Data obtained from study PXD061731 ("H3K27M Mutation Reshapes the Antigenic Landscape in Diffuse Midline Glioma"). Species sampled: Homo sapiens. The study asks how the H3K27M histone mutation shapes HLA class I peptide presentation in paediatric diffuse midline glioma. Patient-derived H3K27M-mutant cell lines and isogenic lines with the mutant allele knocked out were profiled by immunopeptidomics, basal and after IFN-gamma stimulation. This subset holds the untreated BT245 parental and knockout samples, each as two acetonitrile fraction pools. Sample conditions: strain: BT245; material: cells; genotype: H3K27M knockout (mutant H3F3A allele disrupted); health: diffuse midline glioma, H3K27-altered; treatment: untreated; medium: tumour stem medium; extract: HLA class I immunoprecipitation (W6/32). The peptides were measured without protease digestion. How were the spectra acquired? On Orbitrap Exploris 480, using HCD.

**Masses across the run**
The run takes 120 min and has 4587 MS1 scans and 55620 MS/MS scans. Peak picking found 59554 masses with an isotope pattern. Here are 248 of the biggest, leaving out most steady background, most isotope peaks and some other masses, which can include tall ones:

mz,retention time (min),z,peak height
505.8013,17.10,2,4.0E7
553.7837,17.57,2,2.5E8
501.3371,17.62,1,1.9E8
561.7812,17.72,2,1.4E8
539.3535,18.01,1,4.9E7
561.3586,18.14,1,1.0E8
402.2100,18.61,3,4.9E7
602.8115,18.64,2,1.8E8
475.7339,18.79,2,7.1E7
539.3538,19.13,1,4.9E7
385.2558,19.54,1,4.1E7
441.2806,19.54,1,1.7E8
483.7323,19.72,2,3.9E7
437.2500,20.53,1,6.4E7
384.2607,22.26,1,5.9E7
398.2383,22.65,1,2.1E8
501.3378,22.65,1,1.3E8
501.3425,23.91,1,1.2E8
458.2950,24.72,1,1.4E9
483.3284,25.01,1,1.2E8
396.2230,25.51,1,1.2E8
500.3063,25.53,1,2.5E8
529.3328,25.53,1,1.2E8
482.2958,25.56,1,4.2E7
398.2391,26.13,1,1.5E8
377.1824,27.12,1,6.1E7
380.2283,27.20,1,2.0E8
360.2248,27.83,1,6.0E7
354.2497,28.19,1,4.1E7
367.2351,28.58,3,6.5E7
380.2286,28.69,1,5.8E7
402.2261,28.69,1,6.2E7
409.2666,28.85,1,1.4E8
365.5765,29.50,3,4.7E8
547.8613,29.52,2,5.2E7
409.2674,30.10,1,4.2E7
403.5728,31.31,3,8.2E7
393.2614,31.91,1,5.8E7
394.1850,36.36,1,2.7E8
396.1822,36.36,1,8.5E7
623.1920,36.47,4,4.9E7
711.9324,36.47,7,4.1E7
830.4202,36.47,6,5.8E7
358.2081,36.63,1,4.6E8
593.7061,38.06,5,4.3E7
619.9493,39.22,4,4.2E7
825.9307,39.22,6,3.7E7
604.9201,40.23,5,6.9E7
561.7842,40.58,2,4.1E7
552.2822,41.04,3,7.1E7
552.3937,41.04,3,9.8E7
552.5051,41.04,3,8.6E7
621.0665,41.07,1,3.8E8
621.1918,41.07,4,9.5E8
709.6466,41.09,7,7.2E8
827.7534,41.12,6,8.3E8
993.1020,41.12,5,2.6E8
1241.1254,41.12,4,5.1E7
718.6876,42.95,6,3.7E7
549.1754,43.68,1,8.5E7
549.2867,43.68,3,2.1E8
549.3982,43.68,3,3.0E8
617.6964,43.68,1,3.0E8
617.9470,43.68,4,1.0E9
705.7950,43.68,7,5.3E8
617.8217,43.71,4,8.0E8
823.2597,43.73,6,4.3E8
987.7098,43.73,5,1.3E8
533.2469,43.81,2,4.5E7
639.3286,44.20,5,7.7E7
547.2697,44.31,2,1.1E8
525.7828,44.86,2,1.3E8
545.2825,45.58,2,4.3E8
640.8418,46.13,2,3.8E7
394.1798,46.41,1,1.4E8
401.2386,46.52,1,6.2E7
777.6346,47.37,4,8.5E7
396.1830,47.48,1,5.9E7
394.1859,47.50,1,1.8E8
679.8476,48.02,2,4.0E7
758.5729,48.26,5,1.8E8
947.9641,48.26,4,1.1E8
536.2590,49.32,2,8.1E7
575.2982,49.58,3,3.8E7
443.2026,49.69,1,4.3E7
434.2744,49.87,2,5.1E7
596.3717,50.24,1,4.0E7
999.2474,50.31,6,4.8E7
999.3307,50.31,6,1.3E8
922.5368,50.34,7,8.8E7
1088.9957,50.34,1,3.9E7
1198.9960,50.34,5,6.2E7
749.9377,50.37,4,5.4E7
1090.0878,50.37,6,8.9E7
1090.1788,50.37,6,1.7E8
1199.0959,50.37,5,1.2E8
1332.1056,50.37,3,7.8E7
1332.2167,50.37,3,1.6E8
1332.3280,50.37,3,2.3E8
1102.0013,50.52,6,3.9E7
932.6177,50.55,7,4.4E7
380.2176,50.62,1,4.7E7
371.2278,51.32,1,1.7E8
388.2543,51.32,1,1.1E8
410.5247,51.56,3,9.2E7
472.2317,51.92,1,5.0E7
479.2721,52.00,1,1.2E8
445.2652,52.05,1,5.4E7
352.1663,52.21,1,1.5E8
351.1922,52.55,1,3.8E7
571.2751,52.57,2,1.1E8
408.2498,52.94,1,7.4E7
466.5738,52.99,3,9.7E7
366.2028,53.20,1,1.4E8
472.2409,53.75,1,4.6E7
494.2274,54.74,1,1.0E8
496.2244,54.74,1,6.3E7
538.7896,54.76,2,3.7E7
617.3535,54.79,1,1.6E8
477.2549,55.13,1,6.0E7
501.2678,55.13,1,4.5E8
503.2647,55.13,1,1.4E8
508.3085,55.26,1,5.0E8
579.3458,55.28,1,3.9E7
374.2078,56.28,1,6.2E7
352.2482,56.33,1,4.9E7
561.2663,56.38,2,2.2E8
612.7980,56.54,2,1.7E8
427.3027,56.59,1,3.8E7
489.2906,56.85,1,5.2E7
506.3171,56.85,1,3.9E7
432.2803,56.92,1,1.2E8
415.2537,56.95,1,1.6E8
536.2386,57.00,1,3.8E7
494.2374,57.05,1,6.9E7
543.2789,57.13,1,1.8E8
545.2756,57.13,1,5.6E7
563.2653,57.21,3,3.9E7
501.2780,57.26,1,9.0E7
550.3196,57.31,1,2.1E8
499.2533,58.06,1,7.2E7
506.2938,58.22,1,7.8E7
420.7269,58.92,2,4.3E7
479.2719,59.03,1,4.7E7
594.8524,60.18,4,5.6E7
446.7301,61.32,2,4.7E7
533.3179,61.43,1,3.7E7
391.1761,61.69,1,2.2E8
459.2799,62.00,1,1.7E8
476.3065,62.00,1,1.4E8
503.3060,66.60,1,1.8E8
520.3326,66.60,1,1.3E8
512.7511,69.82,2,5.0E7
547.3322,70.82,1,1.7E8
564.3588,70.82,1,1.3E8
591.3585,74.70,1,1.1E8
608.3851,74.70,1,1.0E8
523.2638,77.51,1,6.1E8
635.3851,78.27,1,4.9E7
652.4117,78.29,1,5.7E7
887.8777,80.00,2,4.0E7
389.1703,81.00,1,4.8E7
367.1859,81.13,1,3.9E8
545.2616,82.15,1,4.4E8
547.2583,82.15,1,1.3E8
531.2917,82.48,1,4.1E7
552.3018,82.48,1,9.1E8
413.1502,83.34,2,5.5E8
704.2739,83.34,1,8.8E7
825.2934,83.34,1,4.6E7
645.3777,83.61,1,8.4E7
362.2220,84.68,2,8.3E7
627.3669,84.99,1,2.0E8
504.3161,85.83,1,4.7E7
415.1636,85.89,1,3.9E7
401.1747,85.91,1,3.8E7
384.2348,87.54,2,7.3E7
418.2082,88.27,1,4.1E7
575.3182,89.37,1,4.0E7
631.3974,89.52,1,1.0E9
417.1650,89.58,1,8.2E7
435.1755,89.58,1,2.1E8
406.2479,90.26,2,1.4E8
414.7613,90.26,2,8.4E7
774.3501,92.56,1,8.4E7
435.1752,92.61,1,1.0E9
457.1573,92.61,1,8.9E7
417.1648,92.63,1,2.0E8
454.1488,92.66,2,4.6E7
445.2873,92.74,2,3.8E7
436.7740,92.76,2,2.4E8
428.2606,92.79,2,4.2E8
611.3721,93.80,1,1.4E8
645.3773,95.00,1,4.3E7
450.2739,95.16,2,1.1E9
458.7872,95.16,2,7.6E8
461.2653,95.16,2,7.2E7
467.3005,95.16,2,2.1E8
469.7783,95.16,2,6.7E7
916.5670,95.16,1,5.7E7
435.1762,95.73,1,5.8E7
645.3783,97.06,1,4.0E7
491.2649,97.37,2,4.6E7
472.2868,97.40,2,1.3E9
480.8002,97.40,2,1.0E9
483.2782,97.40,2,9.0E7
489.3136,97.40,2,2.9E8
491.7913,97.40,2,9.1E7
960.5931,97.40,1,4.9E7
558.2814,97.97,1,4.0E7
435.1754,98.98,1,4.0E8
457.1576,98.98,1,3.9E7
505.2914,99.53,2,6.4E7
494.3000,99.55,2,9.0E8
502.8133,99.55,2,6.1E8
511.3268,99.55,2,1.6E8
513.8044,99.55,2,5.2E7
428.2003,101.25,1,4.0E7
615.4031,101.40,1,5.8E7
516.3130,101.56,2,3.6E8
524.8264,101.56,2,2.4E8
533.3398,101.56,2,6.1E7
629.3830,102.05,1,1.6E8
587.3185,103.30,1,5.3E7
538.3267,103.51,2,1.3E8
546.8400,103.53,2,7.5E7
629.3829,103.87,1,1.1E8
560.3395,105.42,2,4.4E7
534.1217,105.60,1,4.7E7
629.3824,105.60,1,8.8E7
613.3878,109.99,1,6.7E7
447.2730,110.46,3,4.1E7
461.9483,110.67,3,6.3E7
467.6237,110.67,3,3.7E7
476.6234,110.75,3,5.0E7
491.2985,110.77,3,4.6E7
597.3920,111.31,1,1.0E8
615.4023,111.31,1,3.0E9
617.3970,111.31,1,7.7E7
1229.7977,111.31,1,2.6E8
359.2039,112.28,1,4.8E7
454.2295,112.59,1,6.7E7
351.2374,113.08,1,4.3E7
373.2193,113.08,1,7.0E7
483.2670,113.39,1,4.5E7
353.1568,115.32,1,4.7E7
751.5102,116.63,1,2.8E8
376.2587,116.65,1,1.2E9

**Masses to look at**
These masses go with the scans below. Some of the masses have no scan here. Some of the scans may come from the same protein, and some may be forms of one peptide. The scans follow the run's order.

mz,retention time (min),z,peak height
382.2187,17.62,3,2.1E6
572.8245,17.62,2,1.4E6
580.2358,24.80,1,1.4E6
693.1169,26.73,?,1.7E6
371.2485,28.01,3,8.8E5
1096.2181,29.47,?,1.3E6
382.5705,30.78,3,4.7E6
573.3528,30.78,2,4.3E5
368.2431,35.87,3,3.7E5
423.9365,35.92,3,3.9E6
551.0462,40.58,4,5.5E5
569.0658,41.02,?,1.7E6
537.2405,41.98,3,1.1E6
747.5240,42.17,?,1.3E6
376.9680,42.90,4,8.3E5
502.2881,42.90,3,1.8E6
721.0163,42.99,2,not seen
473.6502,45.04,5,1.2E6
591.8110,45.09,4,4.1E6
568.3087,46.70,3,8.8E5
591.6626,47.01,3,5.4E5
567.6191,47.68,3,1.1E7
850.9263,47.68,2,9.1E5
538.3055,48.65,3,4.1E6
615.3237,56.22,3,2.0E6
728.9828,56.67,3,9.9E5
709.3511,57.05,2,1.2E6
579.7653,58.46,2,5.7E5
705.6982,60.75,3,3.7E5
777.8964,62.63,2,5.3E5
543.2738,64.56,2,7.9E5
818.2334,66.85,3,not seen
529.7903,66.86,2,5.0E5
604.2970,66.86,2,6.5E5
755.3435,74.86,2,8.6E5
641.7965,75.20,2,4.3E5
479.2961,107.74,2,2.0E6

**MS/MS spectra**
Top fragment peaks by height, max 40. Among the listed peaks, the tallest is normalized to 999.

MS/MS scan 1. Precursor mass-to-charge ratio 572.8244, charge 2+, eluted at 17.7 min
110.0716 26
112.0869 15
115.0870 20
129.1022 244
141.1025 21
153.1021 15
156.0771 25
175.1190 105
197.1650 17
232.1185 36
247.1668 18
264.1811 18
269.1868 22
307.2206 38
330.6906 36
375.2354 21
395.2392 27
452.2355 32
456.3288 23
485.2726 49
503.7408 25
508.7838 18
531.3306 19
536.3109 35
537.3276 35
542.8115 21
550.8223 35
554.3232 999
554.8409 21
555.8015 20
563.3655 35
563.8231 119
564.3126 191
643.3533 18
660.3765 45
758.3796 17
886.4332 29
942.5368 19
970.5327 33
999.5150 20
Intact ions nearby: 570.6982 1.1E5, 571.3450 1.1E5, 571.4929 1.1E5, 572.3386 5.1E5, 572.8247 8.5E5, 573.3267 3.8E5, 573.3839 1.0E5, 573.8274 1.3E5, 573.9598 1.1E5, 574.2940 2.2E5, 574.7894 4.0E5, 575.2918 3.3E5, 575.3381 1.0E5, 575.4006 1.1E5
Assignment: KLQDERTVR - 0.99
From: Proteasome subunit alpha-type 8 (PSMA8, Q8TAA3) (or a close relative)
Ions assigned: 112.09 (imm(R-NH3)) | 175.12 (y1) | 330.69 (y5(2+)) | 375.24 (y3) | 452.24 (y7(2+)) | 485.27 (b4) | 563.82 (precursor-H2O(2+)) | 564.31 (precursor-NH3(2+)) | 643.35 (y5-NH3) | 660.38 (y5) | 758.38 (y6-NH3) | 886.43 (y7-NH3) | 942.54 (a8) | 970.53 (b8) | 999.52 (y8-NH3)

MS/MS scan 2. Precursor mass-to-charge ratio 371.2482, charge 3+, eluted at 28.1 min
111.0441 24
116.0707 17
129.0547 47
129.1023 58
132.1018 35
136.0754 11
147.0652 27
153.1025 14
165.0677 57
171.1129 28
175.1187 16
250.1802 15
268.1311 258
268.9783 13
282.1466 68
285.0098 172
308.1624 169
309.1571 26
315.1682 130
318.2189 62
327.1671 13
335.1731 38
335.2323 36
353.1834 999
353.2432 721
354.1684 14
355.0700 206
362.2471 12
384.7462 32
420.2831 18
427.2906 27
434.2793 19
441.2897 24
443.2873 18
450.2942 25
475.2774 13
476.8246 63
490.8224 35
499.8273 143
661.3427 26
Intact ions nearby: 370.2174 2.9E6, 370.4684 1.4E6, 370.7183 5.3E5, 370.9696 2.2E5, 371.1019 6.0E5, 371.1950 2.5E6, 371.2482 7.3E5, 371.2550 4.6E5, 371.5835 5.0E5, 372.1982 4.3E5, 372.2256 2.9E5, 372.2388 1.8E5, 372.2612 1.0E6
Assignment: LVRKDRLVL - 0.90
From: Cation-independent mannose-6-phosphate receptor (IGF2R, P11717)
Ions assigned: 132.10 (y1) | 384.75 (b6(2+)) | 441.29 (b7(2+)) | 450.29 (y7(2+)) | 490.82 (b8(2+)) | 499.83 (y8(2+))

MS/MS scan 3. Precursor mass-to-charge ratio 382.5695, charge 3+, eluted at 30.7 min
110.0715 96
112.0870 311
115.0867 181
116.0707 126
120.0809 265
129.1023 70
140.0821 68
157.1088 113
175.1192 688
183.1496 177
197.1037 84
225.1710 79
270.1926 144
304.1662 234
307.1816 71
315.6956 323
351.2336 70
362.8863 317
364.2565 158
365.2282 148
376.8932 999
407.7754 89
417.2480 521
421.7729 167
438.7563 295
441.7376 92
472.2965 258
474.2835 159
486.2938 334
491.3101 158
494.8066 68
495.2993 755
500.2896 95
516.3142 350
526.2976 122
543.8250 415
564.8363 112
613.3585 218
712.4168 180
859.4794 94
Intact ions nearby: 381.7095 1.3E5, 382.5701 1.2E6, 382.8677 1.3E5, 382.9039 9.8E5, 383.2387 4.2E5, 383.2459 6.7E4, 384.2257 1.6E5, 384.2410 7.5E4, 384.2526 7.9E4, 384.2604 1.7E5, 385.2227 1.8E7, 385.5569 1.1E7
Assignment: RLFGRVLER - 0.99
From: Endoplasmic reticulum protein SC65 (P3H4, Q92791)
Ions assigned: 112.09 (imm(R-NH3)) | 120.08 (imm(F)) | 157.11 (y1-H2O) | 175.12 (y1) | 270.19 (b2) | 307.18 (b5-NH3(2+)) | 315.70 (b5(2+)) | 365.23 (b6(2+)) | 376.89 (precursor-NH3(3+)) | 417.25 (y3) | 421.77 (b7(2+)) | 438.76 (y7(2+)) | 474.28 (b4) | 486.29 (b8(2+)) | 495.30 (y8(2+)) | 516.31 (y4) | 613.36 (b5-NH3) | 859.48 (y7-NH3)

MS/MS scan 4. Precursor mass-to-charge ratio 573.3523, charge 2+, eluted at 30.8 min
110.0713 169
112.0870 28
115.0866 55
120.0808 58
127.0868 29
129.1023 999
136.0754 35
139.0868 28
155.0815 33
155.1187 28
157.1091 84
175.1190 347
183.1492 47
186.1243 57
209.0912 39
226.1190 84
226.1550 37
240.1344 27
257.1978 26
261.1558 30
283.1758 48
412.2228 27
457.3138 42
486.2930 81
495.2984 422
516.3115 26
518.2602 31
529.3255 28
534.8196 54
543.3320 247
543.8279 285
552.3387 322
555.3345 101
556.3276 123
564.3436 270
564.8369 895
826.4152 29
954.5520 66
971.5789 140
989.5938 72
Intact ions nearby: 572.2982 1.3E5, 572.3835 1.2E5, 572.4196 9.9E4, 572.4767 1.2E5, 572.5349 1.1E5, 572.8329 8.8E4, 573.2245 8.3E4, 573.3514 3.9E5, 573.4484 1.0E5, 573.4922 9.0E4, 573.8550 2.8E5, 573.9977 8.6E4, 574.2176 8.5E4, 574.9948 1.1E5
The same neutral mass as scan 3, in a different charge state and at about the same time. Recurring here: that scan's b8(2+), y1, y4 and y8(2+).
Assignment: RLFGRVLER - 0.90
From: Endoplasmic reticulum protein SC65 (P3H4, Q92791)
Ions assigned: 112.09 (imm(R-NH3)) | 120.08 (imm(F)) | 157.11 (y1-H2O) | 175.12 (y1) | 486.29 (b8(2+)) | 495.30 (y8(2+)) | 516.31 (y4) | 564.34 (precursor-H2O(2+)) | 564.84 (precursor-NH3(2+)) | 954.55 (b8-NH3) | 971.58 (b8) | 989.59 (y8)

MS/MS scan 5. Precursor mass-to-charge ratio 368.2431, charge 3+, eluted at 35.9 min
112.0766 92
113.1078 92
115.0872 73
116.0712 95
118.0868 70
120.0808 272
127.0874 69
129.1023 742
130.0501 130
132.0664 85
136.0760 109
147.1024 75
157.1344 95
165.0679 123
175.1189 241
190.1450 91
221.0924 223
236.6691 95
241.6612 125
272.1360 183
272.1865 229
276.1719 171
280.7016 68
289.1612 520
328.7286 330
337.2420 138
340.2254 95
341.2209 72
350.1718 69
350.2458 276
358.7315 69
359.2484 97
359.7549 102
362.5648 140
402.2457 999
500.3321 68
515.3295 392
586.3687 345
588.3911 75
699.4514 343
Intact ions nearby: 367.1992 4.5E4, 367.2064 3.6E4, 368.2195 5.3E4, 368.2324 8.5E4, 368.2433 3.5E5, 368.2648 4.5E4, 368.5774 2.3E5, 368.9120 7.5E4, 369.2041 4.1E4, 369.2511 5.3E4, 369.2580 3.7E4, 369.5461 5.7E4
Assignment: KFKLALINR - 0.99
From: Coatomer subunit alpha (COPA, P53621)
Ions assigned: 120.08 (imm(F)) | 175.12 (y1) | 272.14 (y2-NH3) | 276.17 (b2) | 289.16 (y2) | 341.22 (internal LIN) | 362.56 (precursor-NH3(3+)) | 402.25 (y3) | 515.33 (y4) | 586.37 (y5) | 588.39 (b5) | 699.45 (y6)

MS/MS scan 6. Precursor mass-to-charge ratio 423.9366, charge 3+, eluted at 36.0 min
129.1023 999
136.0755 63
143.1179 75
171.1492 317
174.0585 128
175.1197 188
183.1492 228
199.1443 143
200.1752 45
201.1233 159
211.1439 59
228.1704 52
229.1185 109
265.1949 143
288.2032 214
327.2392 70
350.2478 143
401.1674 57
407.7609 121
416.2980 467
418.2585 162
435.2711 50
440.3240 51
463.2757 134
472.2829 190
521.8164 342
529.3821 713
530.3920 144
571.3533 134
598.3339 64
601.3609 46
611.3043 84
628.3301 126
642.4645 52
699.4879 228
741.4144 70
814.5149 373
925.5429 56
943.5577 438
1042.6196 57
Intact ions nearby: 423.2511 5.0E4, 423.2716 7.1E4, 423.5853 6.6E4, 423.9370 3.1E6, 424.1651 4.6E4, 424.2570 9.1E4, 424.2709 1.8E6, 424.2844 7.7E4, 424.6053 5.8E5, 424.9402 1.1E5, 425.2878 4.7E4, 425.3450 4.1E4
Assignment: KVVEDGILKLR - 0.99
From: Catenin alpha-1 (CTNNA1, P35221)
Ions assigned: 171.15 (internal VV-CO) | 175.12 (y1) | 199.14 (internal VV) | 200.18 (a2) | 201.12 (internal VE-CO) | 211.14 (b2-NH3) | 228.17 (b2) | 229.12 (internal VE) | 265.19 (y4(2+)) | 288.20 (y2) | 327.24 (b3) | 350.25 (y6(2+)) | 401.17 (internal VEDG) | 407.76 (y7(2+)) | 416.30 (y3) | 418.26 (precursor-NH3(3+)) | 463.28 (y8-H2O(2+)) | 472.28 (y8(2+)) | 521.82 (y9(2+)) | 529.38 (y4) | 571.35 (y10(2+)) | 611.30 (b6-NH3) | 628.33 (b6) | 642.46 (y5) | 699.49 (y6) | 741.41 (b7) | 814.51 (y7) | 925.54 (y8-H2O) | 943.56 (y8) | 1042.62 (y9)

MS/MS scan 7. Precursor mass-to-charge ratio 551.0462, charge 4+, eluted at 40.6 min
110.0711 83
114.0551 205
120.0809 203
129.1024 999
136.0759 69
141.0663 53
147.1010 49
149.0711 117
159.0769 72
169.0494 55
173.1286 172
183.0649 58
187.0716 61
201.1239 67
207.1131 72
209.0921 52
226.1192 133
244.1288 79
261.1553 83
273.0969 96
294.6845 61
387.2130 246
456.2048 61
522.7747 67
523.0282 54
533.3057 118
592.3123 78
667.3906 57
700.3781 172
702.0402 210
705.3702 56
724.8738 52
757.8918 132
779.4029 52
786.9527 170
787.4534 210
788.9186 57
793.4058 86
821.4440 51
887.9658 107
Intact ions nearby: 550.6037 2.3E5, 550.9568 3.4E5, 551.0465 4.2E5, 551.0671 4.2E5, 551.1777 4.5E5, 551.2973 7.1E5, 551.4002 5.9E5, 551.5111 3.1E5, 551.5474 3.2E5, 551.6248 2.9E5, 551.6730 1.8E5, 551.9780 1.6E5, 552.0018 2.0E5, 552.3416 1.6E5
Assignment: PSRKFADGEVVRGRWPGSSL - 0.60
From: Delta(14)-sterol reductase LBR (LBR, Q14739), if the peptide is right
Ions assigned: 120.08 (imm(F)) | 201.12 (y2-H2O) | 700.38 (b13(2+)) | 702.04 (y19(3+)) | 757.89 (y14(2+)) | 793.41 (y15(2+))

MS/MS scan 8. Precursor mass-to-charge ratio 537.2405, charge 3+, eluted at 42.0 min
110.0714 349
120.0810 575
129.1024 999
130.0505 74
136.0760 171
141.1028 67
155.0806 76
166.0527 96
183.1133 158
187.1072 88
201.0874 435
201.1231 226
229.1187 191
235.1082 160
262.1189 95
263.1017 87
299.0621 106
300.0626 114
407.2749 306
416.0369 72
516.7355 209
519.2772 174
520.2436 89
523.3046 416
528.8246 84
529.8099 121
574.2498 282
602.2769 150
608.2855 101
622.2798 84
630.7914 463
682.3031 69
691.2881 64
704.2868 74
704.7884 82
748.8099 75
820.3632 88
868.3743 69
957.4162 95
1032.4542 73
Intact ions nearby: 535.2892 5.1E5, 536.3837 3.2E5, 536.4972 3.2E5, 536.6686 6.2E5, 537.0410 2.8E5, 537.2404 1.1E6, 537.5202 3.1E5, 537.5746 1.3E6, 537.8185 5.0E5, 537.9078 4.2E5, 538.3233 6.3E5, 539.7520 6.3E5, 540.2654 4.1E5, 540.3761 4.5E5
Assignment: LDFNYHRQEGMEA - 0.99
From: Carboxypeptidase M (CPM, P14384)
Ions assigned: 110.07 (imm(H)) | 120.08 (imm(F)) | 136.08 (imm(Y)) | 201.09 (y2-H2O) | 201.12 (a2) | 229.12 (b2) | 235.11 (internal DF-CO) | 262.12 (internal FN) | 263.10 (internal DF) | 602.28 (b9(2+)) | 622.28 (b10-NH3(2+)) | 630.79 (b10(2+)) | 682.30 (y11-H2O(2+)) | 691.29 (y11(2+)) | 748.81 (y12(2+)) | 820.36 (y7) | 957.42 (y8)

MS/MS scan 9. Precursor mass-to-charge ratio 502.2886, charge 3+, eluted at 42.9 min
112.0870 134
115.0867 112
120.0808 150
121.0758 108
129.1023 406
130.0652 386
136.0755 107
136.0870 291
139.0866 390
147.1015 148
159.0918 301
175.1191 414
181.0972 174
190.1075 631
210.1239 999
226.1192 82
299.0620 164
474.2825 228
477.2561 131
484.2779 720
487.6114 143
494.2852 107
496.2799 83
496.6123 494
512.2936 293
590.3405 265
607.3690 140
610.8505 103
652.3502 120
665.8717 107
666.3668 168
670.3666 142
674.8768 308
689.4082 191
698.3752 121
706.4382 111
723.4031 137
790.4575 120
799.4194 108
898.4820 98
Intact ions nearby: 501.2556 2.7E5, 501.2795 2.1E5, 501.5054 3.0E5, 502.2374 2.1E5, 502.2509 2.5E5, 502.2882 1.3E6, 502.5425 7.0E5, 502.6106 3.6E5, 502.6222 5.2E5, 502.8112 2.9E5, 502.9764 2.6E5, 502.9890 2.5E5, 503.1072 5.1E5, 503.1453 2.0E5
Assignment: RQINWTVLYRR - 0.99
From: Large ribosomal subunit protein eL24 (RPL24, P83731)
Ions assigned: 112.09 (imm(R-NH3)) | 136.08 (imm(Y)) | 159.09 (imm(W)) | 175.12 (y1) | 477.26 (y3-NH3) | 494.29 (y3) | 496.28 (precursor-H2O(3+)) | 496.61 (precursor-NH3(3+)) | 512.29 (b4) | 590.34 (y4-NH3) | 607.37 (y4) | 610.85 (y9(2+)) | 665.87 (b10(2+)) | 666.37 (y10-NH3(2+)) | 674.88 (y10(2+)) | 689.41 (y5-NH3) | 698.38 (b5) | 706.44 (y5) | 790.46 (y6-NH3) | 799.42 (b6) | 898.48 (b7)

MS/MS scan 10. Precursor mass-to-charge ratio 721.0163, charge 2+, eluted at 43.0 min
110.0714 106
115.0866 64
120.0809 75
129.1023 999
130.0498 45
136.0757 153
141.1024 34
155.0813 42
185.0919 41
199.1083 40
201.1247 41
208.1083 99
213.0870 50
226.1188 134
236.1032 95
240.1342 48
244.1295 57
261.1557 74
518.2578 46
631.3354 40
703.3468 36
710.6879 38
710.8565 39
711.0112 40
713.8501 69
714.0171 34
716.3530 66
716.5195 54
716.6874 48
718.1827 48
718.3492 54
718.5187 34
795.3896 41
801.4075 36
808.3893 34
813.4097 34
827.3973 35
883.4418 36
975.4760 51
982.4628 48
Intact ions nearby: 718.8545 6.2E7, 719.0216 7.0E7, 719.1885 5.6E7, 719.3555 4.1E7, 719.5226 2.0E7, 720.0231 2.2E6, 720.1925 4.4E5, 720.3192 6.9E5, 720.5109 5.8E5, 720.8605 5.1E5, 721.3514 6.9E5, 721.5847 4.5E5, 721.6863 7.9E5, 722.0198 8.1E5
Assignment: not identified

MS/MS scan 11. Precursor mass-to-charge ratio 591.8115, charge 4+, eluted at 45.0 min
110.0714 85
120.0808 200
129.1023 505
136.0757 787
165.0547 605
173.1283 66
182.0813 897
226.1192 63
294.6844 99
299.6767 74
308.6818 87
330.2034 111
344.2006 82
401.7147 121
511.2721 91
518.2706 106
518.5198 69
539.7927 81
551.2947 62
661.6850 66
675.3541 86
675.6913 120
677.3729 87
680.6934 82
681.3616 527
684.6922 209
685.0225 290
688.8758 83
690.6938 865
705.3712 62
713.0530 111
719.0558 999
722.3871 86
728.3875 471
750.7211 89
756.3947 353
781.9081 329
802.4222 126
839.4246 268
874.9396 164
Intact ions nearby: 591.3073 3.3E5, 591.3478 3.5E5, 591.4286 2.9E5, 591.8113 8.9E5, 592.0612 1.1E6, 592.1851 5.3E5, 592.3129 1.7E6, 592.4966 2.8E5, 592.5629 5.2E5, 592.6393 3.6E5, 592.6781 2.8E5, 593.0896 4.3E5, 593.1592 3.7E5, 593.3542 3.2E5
Assignment: PSRKFADGEVVRGRWPGSSLY - 0.90
From: Delta(14)-sterol reductase LBR (LBR, Q14739)
Ions assigned: 120.08 (imm(F)) | 136.08 (imm(Y)) | 182.08 (y1) | 299.68 (b5-H2O(2+)) | 308.68 (b5(2+)) | 344.20 (b6(2+)) | 401.71 (b7(2+)) | 661.69 (b18(3+)) | 675.35 (y18(3+)) | 675.69 (y18(3+)+i) | 688.88 (y12(2+)) | 690.69 (b19(3+)) | 728.39 (b20(3+)) | 756.39 (y20(3+)) | 781.91 (y14(2+)) | 802.42 (b7) | 839.42 (y15(2+)) | 874.94 (y16(2+))

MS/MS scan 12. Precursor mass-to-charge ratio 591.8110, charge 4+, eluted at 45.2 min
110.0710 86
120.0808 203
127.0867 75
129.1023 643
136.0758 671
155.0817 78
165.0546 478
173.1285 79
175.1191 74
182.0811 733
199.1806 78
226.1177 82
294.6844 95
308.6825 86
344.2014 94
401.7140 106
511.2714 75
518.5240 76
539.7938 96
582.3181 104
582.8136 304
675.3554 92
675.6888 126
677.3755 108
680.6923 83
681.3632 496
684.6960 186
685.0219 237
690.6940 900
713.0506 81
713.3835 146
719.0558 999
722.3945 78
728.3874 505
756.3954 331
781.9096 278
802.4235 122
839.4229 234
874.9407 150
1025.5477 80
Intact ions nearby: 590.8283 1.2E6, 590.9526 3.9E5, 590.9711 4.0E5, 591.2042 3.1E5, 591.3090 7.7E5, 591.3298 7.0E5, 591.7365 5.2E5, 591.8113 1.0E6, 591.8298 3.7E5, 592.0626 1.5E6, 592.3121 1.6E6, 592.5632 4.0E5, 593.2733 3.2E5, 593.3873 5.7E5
The same precursor as scan 11 and at about the same time. Shared peaks include that scan's b19(3+), b20(3+), y1, y14(2+), y15(2+), y16(2+), y18(3+) and y20(3+).
Assignment: PSRKFADGEVVRGRWPGSSLY - 0.90
From: Delta(14)-sterol reductase LBR (LBR, Q14739)
Ions assigned: 120.08 (imm(F)) | 127.09 (internal PG-CO) | 136.08 (imm(Y)) | 155.08 (internal PG) | 182.08 (y1) | 308.68 (b5(2+)) | 344.20 (b6(2+)) | 401.71 (b7(2+)) | 675.36 (y18(3+)) | 675.69 (y18(3+)+i) | 690.69 (b19(3+)) | 728.39 (b20(3+)) | 756.40 (y20(3+)) | 781.91 (y14(2+)) | 802.42 (b7) | 839.42 (y15(2+)) | 874.94 (y16(2+))

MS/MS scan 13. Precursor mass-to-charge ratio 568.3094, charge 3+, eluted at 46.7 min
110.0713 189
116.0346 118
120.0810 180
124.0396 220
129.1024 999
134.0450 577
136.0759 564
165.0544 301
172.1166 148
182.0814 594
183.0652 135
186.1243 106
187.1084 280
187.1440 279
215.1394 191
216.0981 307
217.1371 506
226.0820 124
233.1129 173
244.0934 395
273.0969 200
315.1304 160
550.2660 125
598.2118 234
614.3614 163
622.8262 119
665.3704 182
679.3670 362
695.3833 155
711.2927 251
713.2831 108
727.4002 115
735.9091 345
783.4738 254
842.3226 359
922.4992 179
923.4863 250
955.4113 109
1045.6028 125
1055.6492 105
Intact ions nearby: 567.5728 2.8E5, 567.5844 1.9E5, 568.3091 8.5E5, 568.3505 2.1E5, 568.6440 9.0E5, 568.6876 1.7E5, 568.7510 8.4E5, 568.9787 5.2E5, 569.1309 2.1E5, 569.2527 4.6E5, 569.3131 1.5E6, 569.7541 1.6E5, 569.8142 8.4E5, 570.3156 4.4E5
Assignment: NEATGGKYVPRAILVD - 0.99
From: Tubulin beta chain (TUBB, P07437)
Ions assigned: 116.03 (y1-H2O) | 134.05 (y1) | 136.08 (imm(Y)) | 216.10 (a2) | 226.08 (b2-H2O) | 233.11 (y2) | 244.09 (b2) | 315.13 (b3) | 622.83 (b12(2+)) | 679.37 (b13(2+)) | 727.40 (b14-NH3(2+)) | 735.91 (b14(2+)) | 783.47 (y7) | 1045.60 (y9)

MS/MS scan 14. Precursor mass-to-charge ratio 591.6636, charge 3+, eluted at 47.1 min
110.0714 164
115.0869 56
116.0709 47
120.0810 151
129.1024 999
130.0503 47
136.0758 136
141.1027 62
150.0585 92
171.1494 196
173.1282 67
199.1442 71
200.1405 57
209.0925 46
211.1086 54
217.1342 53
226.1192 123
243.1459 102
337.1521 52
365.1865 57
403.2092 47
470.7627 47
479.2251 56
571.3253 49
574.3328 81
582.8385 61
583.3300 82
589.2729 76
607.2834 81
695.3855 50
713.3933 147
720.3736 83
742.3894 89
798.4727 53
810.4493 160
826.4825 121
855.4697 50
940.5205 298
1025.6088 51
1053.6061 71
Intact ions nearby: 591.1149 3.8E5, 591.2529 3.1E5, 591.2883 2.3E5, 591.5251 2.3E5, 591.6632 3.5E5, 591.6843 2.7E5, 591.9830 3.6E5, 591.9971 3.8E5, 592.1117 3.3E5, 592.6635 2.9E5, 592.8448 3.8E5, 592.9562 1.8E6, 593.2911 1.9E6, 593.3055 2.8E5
Assignment: VVSRSPSLNLLQNKSM - 0.99
From: Receptor-interacting serine/threonine-protein kinase 2 (RIPK2, O43353)
Ions assigned: 150.06 (y1) | 171.15 (a2) | 199.14 (b2) | 365.19 (y3) | 470.76 (b9(2+)) | 479.23 (y4) | 589.27 (y5-H2O) | 607.28 (y5) | 695.39 (b7-H2O) | 713.39 (b7) | 720.37 (y6) | 826.48 (b8) | 940.52 (b9) | 1025.61 (a10) | 1053.61 (b10)

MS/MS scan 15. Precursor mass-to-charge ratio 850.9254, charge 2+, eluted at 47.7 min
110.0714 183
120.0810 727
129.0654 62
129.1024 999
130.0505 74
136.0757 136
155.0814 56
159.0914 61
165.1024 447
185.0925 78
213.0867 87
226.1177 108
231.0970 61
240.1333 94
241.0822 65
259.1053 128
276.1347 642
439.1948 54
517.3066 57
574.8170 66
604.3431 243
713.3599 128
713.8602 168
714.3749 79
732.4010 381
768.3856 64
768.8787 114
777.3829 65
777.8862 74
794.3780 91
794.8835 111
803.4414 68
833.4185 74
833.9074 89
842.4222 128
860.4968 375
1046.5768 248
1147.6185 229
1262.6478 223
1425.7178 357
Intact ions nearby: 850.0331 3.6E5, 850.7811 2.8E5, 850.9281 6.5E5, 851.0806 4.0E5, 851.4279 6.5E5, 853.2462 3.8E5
Assignment: FQYDTWKQSTQRL - 0.99
From: Insulin-like growth factor 2 (IGF2, P01344)
Ions assigned: 120.08 (imm(F)) | 136.08 (imm(Y)) | 159.09 (imm(W)) | 259.11 (b2-NH3) | 276.13 (b2) | 439.19 (b3) | 517.31 (y4) | 604.34 (y5) | 713.36 (y11(2+)) | 713.86 (y11(2+)+i) | 732.40 (y6) | 768.39 (y12-H2O(2+)) | 768.88 (y12-NH3(2+)) | 777.38 (y12(2+)) | 777.89 (y12(2+)+i) | 860.50 (y7) | 1046.58 (y8) | 1147.62 (y9) | 1262.65 (y10) | 1425.72 (y11)

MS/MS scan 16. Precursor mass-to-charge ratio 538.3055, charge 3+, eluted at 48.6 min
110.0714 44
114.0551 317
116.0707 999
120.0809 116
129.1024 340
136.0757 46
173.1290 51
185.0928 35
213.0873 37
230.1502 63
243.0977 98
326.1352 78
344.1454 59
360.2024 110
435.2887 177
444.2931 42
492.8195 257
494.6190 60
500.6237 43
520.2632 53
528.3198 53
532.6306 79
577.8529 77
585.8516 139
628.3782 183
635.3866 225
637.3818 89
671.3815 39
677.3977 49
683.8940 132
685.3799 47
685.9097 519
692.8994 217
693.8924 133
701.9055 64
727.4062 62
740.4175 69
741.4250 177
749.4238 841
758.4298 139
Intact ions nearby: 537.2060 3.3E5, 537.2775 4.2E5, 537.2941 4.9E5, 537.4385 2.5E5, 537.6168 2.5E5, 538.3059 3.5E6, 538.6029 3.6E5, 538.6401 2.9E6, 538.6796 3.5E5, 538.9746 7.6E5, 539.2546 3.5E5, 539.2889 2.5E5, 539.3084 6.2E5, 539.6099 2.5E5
Assignment: (+42.01)-AETVADTRRLITKP - 0.99
From: Sorting nexin-3 (SNX3, O60493)
Ions assigned: 114.06 (b1) | 116.07 (y1) | 230.15 (internal TK) | 243.10 (b2) | 326.14 (b3-H2O) | 344.15 (b3) | 492.82 (y8(2+)) | 500.62 (y13(3+)) | 532.63 (precursor-NH3(3+)) | 585.85 (y10(2+)) | 635.39 (y11(2+)) | 677.40 (y12-NH3(2+)) | 685.38 (b12(2+)) | 685.91 (y12(2+)) | 740.42 (b13-H2O(2+)) | 741.43 (y13-H2O(2+)) | 749.42 (b13(2+))

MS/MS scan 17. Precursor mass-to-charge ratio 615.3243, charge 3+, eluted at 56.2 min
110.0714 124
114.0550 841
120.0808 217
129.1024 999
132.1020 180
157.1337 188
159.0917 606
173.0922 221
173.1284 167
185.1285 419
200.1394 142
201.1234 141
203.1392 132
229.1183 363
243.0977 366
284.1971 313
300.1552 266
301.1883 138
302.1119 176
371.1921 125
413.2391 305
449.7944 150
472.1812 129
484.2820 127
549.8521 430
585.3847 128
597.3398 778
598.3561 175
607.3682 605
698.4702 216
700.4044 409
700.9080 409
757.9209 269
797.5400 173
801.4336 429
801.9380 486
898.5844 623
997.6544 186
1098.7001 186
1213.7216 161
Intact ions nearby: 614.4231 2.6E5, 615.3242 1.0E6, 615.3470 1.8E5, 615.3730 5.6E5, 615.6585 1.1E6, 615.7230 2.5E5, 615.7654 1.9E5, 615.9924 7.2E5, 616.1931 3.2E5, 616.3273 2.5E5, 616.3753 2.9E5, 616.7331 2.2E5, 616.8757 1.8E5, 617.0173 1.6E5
Assignment: (+42.01)-AESDWDTVTVLRKKGP - 0.99
From: Endothelial differentiation-related factor 1 (EDF1, O60869)
Ions assigned: 114.06 (b1) | 159.09 (imm(W)) | 173.09 (y2) | 173.13 (internal TV-CO) | 201.12 (internal TV) | 243.10 (b2) | 301.19 (y3) | 302.11 (internal DW) | 449.79 (y8(2+)) | 549.85 (y10(2+)) | 585.38 (y5) | 598.36 (y11-H2O(2+)) | 607.37 (y11(2+)) | 698.47 (y6) | 700.40 (y12(2+)) | 700.91 (y12(2+)+i) | 757.92 (y13(2+)) | 797.54 (y7) | 801.43 (y14(2+)) | 801.94 (y14(2+)+i) | 898.58 (y8) | 997.65 (y9) | 1098.70 (y10) | 1213.72 (y11)

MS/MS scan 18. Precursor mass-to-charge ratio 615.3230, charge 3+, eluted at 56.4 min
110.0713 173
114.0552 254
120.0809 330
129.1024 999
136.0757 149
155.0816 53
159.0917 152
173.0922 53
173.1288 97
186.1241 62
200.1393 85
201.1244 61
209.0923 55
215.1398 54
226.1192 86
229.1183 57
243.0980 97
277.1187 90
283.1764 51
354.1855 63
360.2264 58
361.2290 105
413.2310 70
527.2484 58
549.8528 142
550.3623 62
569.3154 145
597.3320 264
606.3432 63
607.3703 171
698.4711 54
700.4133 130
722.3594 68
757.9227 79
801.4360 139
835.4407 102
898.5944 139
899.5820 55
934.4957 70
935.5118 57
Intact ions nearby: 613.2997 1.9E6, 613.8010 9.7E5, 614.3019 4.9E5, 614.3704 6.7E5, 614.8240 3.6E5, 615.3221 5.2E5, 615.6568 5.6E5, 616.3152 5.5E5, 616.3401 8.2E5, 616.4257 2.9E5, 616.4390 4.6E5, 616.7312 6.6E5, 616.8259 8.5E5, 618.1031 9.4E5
Same precursor as scan 17 and at about the same time. Recurring here: that scan's y2, y6, y8, y10(2+), y11(2+), y12(2+), y13(2+) and y14(2+).
Assignment: (+42.01)-AESDWDTVTVLRKKGP - 0.99
From: Endothelial differentiation-related factor 1 (EDF1, O60869)
Ions assigned: 114.06 (b1) | 155.08 (y2-H2O) | 159.09 (imm(W)) | 173.09 (y2) | 243.10 (b2) | 283.18 (y3-H2O) | 549.85 (y10(2+)) | 607.37 (y11(2+)) | 698.47 (y6) | 700.41 (y12(2+)) | 757.92 (y13(2+)) | 801.44 (y14(2+)) | 898.59 (y8)

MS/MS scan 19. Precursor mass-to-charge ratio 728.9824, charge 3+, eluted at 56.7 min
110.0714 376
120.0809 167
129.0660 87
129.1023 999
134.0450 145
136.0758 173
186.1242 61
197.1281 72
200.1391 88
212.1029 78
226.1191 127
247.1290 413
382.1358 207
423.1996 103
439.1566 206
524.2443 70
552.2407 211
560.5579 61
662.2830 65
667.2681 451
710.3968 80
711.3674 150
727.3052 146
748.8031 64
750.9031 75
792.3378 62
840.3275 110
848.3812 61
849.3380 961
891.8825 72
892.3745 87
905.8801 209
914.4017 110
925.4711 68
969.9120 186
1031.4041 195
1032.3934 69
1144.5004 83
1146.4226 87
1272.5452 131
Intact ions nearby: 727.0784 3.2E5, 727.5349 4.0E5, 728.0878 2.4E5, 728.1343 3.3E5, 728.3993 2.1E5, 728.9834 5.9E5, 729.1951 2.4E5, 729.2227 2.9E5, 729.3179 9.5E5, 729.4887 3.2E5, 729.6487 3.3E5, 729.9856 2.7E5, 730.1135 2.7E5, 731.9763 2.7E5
Assignment: DEHGIDPTGTYHGDSDLQLD - 0.90
From: Tubulin beta chain (TUBB, P07437)
Ions assigned: 110.07 (imm(H)) | 134.05 (y1) | 136.08 (imm(Y)) | 247.13 (y2) | 382.14 (b3) | 423.20 (internal HGID) | 439.16 (b4) | 524.24 (a5) | 552.24 (b5) | 662.28 (b12(2+)) | 667.27 (b6) | 840.33 (b16-H2O(2+)) | 849.34 (b16(2+)) | 905.88 (b17(2+)) | 969.91 (b18(2+)) | 1144.50 (y10-H2O)

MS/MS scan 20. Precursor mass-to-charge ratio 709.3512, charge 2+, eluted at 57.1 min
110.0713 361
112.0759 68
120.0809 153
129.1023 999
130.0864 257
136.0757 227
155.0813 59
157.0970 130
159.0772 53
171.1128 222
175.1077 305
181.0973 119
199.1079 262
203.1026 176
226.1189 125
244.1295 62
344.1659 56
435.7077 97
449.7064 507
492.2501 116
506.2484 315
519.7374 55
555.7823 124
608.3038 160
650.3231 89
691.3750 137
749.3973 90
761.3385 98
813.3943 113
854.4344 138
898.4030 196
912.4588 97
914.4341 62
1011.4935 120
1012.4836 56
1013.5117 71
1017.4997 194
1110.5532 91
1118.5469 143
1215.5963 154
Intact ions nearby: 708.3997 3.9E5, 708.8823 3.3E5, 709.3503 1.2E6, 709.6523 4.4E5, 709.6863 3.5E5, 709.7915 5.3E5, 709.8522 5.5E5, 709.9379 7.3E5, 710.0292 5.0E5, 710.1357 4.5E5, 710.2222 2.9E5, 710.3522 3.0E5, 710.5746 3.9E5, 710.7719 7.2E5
Assignment: TTPTYGDLNHLVS - 0.90
From: Tubulin beta chain (TUBB, P07437) (or a close relative)
Ions assigned: 110.07 (imm(H)) | 136.08 (imm(Y)) | 175.11 (a2) | 203.10 (b2) | 608.30 (y11(2+)) | 854.43 (y8) | 1017.50 (y9) | 1118.55 (y10) | 1215.60 (y11)

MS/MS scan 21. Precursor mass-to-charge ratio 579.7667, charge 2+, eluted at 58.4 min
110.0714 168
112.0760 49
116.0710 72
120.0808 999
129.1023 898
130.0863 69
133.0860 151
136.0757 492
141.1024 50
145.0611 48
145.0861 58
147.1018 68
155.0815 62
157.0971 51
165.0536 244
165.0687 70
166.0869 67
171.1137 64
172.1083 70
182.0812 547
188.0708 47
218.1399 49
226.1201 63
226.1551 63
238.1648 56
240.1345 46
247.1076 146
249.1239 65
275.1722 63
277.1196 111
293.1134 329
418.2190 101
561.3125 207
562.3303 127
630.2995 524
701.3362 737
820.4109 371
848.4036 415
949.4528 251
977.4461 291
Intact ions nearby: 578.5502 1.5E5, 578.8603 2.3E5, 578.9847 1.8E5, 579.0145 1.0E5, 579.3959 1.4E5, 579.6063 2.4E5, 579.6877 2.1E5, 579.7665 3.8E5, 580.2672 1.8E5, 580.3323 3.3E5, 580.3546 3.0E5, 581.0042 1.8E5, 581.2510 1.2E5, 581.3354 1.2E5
Assignment: RNFPDAFEY - 0.90
From: Carboxypeptidase M (CPM, P14384)
Ions assigned: 120.08 (imm(F)) | 136.08 (imm(Y)) | 182.08 (y1) | 249.12 (internal FE-CO) | 277.12 (internal FE) | 293.11 (y2-H2O) | 418.22 (b3) | 630.30 (b5) | 701.34 (b6) | 820.41 (a7) | 848.40 (b7) | 949.45 (a8) | 977.45 (b8)

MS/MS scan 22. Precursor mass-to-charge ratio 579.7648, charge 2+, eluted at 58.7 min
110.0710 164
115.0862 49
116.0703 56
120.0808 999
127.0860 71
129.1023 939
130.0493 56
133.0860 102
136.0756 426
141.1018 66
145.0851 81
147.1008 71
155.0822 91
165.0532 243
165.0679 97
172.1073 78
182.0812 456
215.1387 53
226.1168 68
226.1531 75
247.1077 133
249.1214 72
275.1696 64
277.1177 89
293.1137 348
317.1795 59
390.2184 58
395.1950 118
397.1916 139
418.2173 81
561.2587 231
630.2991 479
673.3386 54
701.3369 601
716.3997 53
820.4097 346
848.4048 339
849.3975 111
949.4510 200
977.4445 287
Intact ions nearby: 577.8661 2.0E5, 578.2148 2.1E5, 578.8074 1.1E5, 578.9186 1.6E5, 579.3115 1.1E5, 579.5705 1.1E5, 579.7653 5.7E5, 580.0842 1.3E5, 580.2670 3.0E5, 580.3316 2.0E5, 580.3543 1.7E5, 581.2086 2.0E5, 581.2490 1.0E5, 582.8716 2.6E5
Same precursor as scan 21 and at about the same time. Shared peaks include that scan's b3, b5, b6, b7, b8 and y1.
Assignment: RNFPDAFEY - 0.90
From: Carboxypeptidase M (CPM, P14384)
Ions assigned: 120.08 (imm(F)) | 136.08 (imm(Y)) | 182.08 (y1) | 249.12 (internal FE-CO) | 277.12 (internal FE) | 293.11 (y2-H2O) | 418.22 (b3) | 630.30 (b5) | 673.34 (a6) | 701.34 (b6) | 820.41 (a7) | 848.40 (b7) | 949.45 (a8) | 977.44 (b8)

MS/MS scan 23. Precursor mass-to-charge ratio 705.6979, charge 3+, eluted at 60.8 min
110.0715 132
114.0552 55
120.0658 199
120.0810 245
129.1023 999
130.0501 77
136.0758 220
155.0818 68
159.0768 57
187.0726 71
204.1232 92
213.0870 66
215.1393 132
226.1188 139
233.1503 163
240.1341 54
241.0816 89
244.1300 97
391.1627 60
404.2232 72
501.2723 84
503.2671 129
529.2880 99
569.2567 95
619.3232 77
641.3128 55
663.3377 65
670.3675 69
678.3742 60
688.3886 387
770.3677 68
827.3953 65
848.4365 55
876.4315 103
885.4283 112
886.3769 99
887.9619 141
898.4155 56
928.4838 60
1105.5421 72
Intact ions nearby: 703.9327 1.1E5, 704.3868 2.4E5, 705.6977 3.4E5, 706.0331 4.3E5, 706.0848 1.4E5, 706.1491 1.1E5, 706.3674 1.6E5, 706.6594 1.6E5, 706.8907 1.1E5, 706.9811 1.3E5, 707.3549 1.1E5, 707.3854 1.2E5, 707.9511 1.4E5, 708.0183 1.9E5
Assignment: FDQLHEGAKALDVGSGSGILT - 0.90
From: Protein-L-isoaspartate(D-aspartate) O-methyltransferase (PCMT1, P22061)
Ions assigned: 110.07 (imm(H)) | 120.07 (y1) | 120.08 (imm(F)) | 215.14 (y2-H2O) | 226.12 (internal VGS-H2O) | 233.15 (y2) | 244.13 (internal VGS) | 391.16 (b3) | 641.31 (b5) | 663.34 (b12(2+)) | 876.43 (b18-H2O(2+)) | 885.43 (b18(2+)) | 898.42 (b8)

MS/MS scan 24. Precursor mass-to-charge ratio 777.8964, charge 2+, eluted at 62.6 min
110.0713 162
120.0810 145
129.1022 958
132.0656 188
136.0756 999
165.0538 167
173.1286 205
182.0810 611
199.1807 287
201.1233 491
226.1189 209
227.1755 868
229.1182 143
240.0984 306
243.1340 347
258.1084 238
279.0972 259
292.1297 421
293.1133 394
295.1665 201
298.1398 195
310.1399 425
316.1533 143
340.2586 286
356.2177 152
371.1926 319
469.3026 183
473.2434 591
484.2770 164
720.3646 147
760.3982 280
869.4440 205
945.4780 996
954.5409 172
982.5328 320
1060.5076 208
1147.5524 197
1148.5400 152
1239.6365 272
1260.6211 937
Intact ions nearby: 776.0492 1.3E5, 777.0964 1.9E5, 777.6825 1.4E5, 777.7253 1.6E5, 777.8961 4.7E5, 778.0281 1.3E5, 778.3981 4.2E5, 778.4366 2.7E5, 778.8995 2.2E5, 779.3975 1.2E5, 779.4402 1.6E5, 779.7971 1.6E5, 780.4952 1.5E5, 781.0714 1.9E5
Assignment: LSDPQTRAIYDIY - 0.99
From: DnaJ homolog subfamily C member 11 (DNAJC11, Q9NVH1)
Ions assigned: 136.08 (imm(Y)) | 173.13 (a2) | 182.08 (y1) | 201.12 (b2) | 295.17 (y2) | 298.14 (b3-H2O) | 316.15 (b3) | 869.44 (b8) | 954.54 (a9) | 982.53 (b9) | 1239.64 (y10) | 1260.62 (b11)

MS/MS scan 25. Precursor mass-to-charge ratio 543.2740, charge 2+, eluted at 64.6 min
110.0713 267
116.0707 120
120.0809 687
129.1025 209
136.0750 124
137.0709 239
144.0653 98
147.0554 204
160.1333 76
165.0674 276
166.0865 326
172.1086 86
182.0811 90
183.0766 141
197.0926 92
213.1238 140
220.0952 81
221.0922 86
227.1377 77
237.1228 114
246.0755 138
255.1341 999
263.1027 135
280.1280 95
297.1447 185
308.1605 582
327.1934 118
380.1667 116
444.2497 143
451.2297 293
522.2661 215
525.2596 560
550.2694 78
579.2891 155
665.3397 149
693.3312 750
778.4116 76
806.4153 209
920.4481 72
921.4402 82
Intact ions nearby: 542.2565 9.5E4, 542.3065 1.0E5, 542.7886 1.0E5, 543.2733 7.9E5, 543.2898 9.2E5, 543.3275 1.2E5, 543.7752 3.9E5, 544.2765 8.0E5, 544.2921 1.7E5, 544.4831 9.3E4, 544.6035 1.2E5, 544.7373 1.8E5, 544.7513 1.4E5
Assignment: (+42.01)-TAVHAGNINF - 0.99
From: Catenin alpha-1 (CTNNA1, P35221)
Ions assigned: 110.07 (imm(H)) | 116.07 (a1) | 120.08 (imm(F)) | 144.07 (b1) | 166.09 (y1) | 197.09 (b2-H2O) | 263.10 (y2-NH3) | 280.13 (y2) | 380.17 (internal HAGN) | 451.23 (b4) | 522.27 (b5) | 579.29 (b6) | 665.34 (a7) | 693.33 (b7) | 806.42 (b8)

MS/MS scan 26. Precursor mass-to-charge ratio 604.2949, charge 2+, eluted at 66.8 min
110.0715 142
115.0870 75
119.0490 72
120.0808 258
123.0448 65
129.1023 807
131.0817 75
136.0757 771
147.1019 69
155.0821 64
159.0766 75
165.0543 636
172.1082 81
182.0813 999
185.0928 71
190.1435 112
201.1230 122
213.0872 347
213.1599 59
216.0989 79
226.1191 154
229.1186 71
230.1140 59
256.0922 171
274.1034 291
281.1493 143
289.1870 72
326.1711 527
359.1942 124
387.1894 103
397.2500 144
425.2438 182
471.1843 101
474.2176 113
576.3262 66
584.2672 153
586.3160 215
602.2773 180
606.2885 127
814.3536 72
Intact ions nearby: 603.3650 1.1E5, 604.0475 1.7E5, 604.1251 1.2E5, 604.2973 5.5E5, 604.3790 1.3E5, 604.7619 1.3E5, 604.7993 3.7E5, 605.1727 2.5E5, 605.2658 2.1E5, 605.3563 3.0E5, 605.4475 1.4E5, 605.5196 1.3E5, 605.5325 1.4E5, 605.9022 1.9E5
Assignment: ASDLSQPDLVY - 0.99
From: Proteasome adapter and scaffold protein ECM29 (ECPAS, Q5VYK3)
Ions assigned: 131.08 (a2) | 136.08 (imm(Y)) | 159.08 (b2) | 182.08 (y1) | 256.09 (b3-H2O) | 274.10 (b3) | 281.15 (y2) | 326.17 (internal PDL) | 359.19 (a4) | 387.19 (b4) | 474.22 (b5) | 584.27 (b6-H2O) | 602.28 (b6) | 814.35 (b8)

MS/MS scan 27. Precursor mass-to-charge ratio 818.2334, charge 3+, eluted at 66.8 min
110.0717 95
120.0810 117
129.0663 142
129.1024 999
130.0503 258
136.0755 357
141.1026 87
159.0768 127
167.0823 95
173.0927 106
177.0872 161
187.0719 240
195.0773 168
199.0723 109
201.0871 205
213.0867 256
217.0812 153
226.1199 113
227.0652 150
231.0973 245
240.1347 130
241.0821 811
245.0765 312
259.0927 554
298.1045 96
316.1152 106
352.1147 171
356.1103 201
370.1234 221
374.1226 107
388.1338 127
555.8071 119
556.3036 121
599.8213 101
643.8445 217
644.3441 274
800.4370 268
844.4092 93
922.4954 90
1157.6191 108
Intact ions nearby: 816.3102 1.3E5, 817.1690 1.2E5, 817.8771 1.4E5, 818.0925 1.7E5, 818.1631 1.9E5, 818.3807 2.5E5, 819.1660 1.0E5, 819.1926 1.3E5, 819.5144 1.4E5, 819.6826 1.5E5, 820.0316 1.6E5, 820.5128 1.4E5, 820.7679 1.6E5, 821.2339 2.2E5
Assignment: not identified

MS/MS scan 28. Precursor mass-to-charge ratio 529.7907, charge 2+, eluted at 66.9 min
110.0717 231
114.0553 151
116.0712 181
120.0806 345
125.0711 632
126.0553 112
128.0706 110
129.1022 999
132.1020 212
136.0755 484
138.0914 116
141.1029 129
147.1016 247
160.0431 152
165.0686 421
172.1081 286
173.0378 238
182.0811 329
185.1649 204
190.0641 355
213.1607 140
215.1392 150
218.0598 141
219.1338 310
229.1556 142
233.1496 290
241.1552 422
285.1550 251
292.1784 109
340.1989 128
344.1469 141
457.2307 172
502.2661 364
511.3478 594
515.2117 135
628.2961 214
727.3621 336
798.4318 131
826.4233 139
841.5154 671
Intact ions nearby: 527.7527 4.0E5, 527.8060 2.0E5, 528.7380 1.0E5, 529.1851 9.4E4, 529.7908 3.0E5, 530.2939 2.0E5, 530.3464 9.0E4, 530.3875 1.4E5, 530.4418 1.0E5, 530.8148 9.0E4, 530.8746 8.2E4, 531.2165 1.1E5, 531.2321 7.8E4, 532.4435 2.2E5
Assignment: none found

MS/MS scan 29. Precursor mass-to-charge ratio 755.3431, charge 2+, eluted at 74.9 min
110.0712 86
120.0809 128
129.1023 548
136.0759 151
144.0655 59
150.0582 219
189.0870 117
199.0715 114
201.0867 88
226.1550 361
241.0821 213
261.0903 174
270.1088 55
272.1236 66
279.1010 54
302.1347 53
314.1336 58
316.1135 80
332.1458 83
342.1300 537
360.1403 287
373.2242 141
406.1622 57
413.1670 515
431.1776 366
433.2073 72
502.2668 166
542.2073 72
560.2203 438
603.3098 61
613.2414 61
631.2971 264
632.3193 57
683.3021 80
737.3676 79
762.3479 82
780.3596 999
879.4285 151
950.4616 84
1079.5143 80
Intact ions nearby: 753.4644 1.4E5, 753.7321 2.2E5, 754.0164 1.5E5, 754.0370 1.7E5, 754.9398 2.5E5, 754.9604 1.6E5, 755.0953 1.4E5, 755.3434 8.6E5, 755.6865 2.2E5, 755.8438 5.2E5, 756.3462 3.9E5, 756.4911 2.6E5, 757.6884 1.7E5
Assignment: (+42.01)-TDTAEAVPKFEEM - 0.99
From: RNA guanine-N7 methyltransferase activating subunit (RAMAC, Q9BTL3)
Ions assigned: 120.08 (imm(F)) | 144.07 (b1) | 150.06 (y1) | 201.09 (internal AE) | 226.16 (internal PK) | 241.08 (b2-H2O) | 261.09 (y2-H2O) | 272.12 (internal AEA) | 279.10 (y2) | 302.13 (internal TAE) | 332.15 (a3) | 342.13 (b3-H2O) | 360.14 (b3) | 373.22 (internal PKF) | 406.16 (internal FEE) | 413.17 (b4-H2O) | 431.18 (b4) | 502.27 (internal PKFE) | 542.21 (b5-H2O) | 560.22 (b5) | 613.24 (b6-H2O) | 683.30 (y5) | 762.35 (y6-H2O) | 780.36 (y6) | 879.43 (y7) | 950.46 (y8) | 1079.51 (y9)

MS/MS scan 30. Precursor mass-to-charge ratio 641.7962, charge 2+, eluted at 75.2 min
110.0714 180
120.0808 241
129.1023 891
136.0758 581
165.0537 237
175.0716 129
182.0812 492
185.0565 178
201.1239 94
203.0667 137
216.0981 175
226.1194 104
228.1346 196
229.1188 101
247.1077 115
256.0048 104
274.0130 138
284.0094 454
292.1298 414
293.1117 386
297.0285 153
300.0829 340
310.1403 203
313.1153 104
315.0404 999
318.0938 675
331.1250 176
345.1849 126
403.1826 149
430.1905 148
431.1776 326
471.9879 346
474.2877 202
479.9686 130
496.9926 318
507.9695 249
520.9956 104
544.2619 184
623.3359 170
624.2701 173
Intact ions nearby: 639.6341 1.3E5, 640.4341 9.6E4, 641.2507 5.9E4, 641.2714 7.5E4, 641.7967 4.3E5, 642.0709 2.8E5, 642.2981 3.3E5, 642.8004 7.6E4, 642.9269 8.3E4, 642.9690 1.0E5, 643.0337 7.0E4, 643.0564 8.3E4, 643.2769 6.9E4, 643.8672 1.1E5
Assignment: DSDLLDSQVQY - 0.99
From: BAG family molecular chaperone regulator 4 (BAG4, O95429)
Ions assigned: 136.08 (imm(Y)) | 175.07 (a2) | 182.08 (y1) | 185.06 (b2-H2O) | 203.07 (b2) | 292.13 (y2-H2O) | 293.11 (y2-NH3) | 300.08 (b3-H2O) | 310.14 (y2) | 313.12 (internal DSQ-H2O) | 318.09 (b3) | 331.13 (internal DSQ) | 403.18 (a4) | 430.19 (internal DSQV) | 431.18 (b4) | 544.26 (b5)

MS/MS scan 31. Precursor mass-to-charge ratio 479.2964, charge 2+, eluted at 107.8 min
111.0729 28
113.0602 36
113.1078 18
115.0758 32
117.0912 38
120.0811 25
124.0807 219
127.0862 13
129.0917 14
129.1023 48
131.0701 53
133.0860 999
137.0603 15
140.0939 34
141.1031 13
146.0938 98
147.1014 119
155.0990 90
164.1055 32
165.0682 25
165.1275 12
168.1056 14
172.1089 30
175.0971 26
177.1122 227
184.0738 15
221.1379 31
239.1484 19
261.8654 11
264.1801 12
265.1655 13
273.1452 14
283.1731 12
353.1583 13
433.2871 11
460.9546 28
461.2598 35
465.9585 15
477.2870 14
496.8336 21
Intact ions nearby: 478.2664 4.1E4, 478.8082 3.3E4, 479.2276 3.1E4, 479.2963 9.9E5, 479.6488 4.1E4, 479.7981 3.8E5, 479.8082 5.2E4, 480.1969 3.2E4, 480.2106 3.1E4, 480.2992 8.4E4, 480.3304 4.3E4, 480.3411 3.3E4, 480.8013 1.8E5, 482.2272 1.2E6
Assignment: no confident match

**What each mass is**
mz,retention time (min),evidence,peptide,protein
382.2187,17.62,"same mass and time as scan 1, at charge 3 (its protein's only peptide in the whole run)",KLQDERTVR,PSMA8 (or a close relative) (rests on one peptide)
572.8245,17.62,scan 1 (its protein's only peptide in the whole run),KLQDERTVR,PSMA8 (or a close relative) (rests on one peptide)
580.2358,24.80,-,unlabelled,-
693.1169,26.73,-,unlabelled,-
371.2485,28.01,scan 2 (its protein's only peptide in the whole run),LVRKDRLVL,IGF2R (rests on one peptide)
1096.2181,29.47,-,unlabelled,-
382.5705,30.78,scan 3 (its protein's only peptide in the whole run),RLFGRVLER,P3H4 (rests on one peptide)
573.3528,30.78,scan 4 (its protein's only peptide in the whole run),RLFGRVLER,P3H4 (rests on one peptide)
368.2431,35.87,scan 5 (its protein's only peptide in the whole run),KFKLALINR,COPA (rests on one peptide)
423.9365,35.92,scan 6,KVVEDGILKLR,CTNNA1
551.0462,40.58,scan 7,PSRKFADGEVVRGRWPGSSL (uncertain),"LBR, if the peptide is right"
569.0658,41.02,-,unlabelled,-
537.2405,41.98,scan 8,LDFNYHRQEGMEA,CPM
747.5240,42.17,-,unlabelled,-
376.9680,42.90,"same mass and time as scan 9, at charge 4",RQINWTVLYRR,RPL24
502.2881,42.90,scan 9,RQINWTVLYRR,RPL24
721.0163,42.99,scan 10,unlabelled,-
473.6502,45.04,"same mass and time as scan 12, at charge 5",PSRKFADGEVVRGRWPGSSLY,LBR
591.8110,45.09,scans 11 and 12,PSRKFADGEVVRGRWPGSSLY,LBR
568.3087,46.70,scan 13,NEATGGKYVPRAILVD,TUBB
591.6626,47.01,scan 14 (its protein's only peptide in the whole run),VVSRSPSLNLLQNKSM,RIPK2 (rests on one peptide)
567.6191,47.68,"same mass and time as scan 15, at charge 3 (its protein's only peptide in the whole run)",FQYDTWKQSTQRL,IGF2 (rests on one peptide)
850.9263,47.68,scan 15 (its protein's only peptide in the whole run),FQYDTWKQSTQRL,IGF2 (rests on one peptide)
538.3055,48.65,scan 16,(+42.01)-AETVADTRRLITKP,SNX3
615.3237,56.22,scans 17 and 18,(+42.01)-AESDWDTVTVLRKKGP,EDF1
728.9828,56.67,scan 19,DEHGIDPTGTYHGDSDLQLD,TUBB
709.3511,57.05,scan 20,TTPTYGDLNHLVS,TUBB (or a close relative)
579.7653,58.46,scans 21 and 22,RNFPDAFEY,CPM
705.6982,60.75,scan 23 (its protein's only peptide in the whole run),FDQLHEGAKALDVGSGSGILT,PCMT1 (rests on one peptide)
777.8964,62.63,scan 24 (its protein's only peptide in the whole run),LSDPQTRAIYDIY,DNAJC11 (rests on one peptide)
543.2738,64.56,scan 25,(+42.01)-TAVHAGNINF,CTNNA1
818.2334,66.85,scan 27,unlabelled,-
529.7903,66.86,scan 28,unlabelled,-
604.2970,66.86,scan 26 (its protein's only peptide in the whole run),ASDLSQPDLVY,ECPAS (rests on one peptide)
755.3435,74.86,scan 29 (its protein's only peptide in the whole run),(+42.01)-TDTAEAVPKFEEM,RAMAC (rests on one peptide)
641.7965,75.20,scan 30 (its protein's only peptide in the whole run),DSDLLDSQVQY,BAG4 (rests on one peptide)
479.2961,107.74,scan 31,unlabelled,-

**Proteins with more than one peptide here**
- Scans 6 and 25: 2 peptides of Catenin alpha-1 (CTNNA1, P35221). These scans cover residues 2-11 and 155-165 of its 906 residues.
- Scans 8, 21 and 22: 2 peptides of Carboxypeptidase M (CPM, P14384). These scans cover residues 18-30 and 154-162 of its 443 residues.
- Scans 13, 19 and 20: 3 peptides of Tubulin beta chain (TUBB, P07437). These scans cover residues 26-45, 52-67 and 218-230 of its 444 residues. 1 of the peptides could also come from a close relative.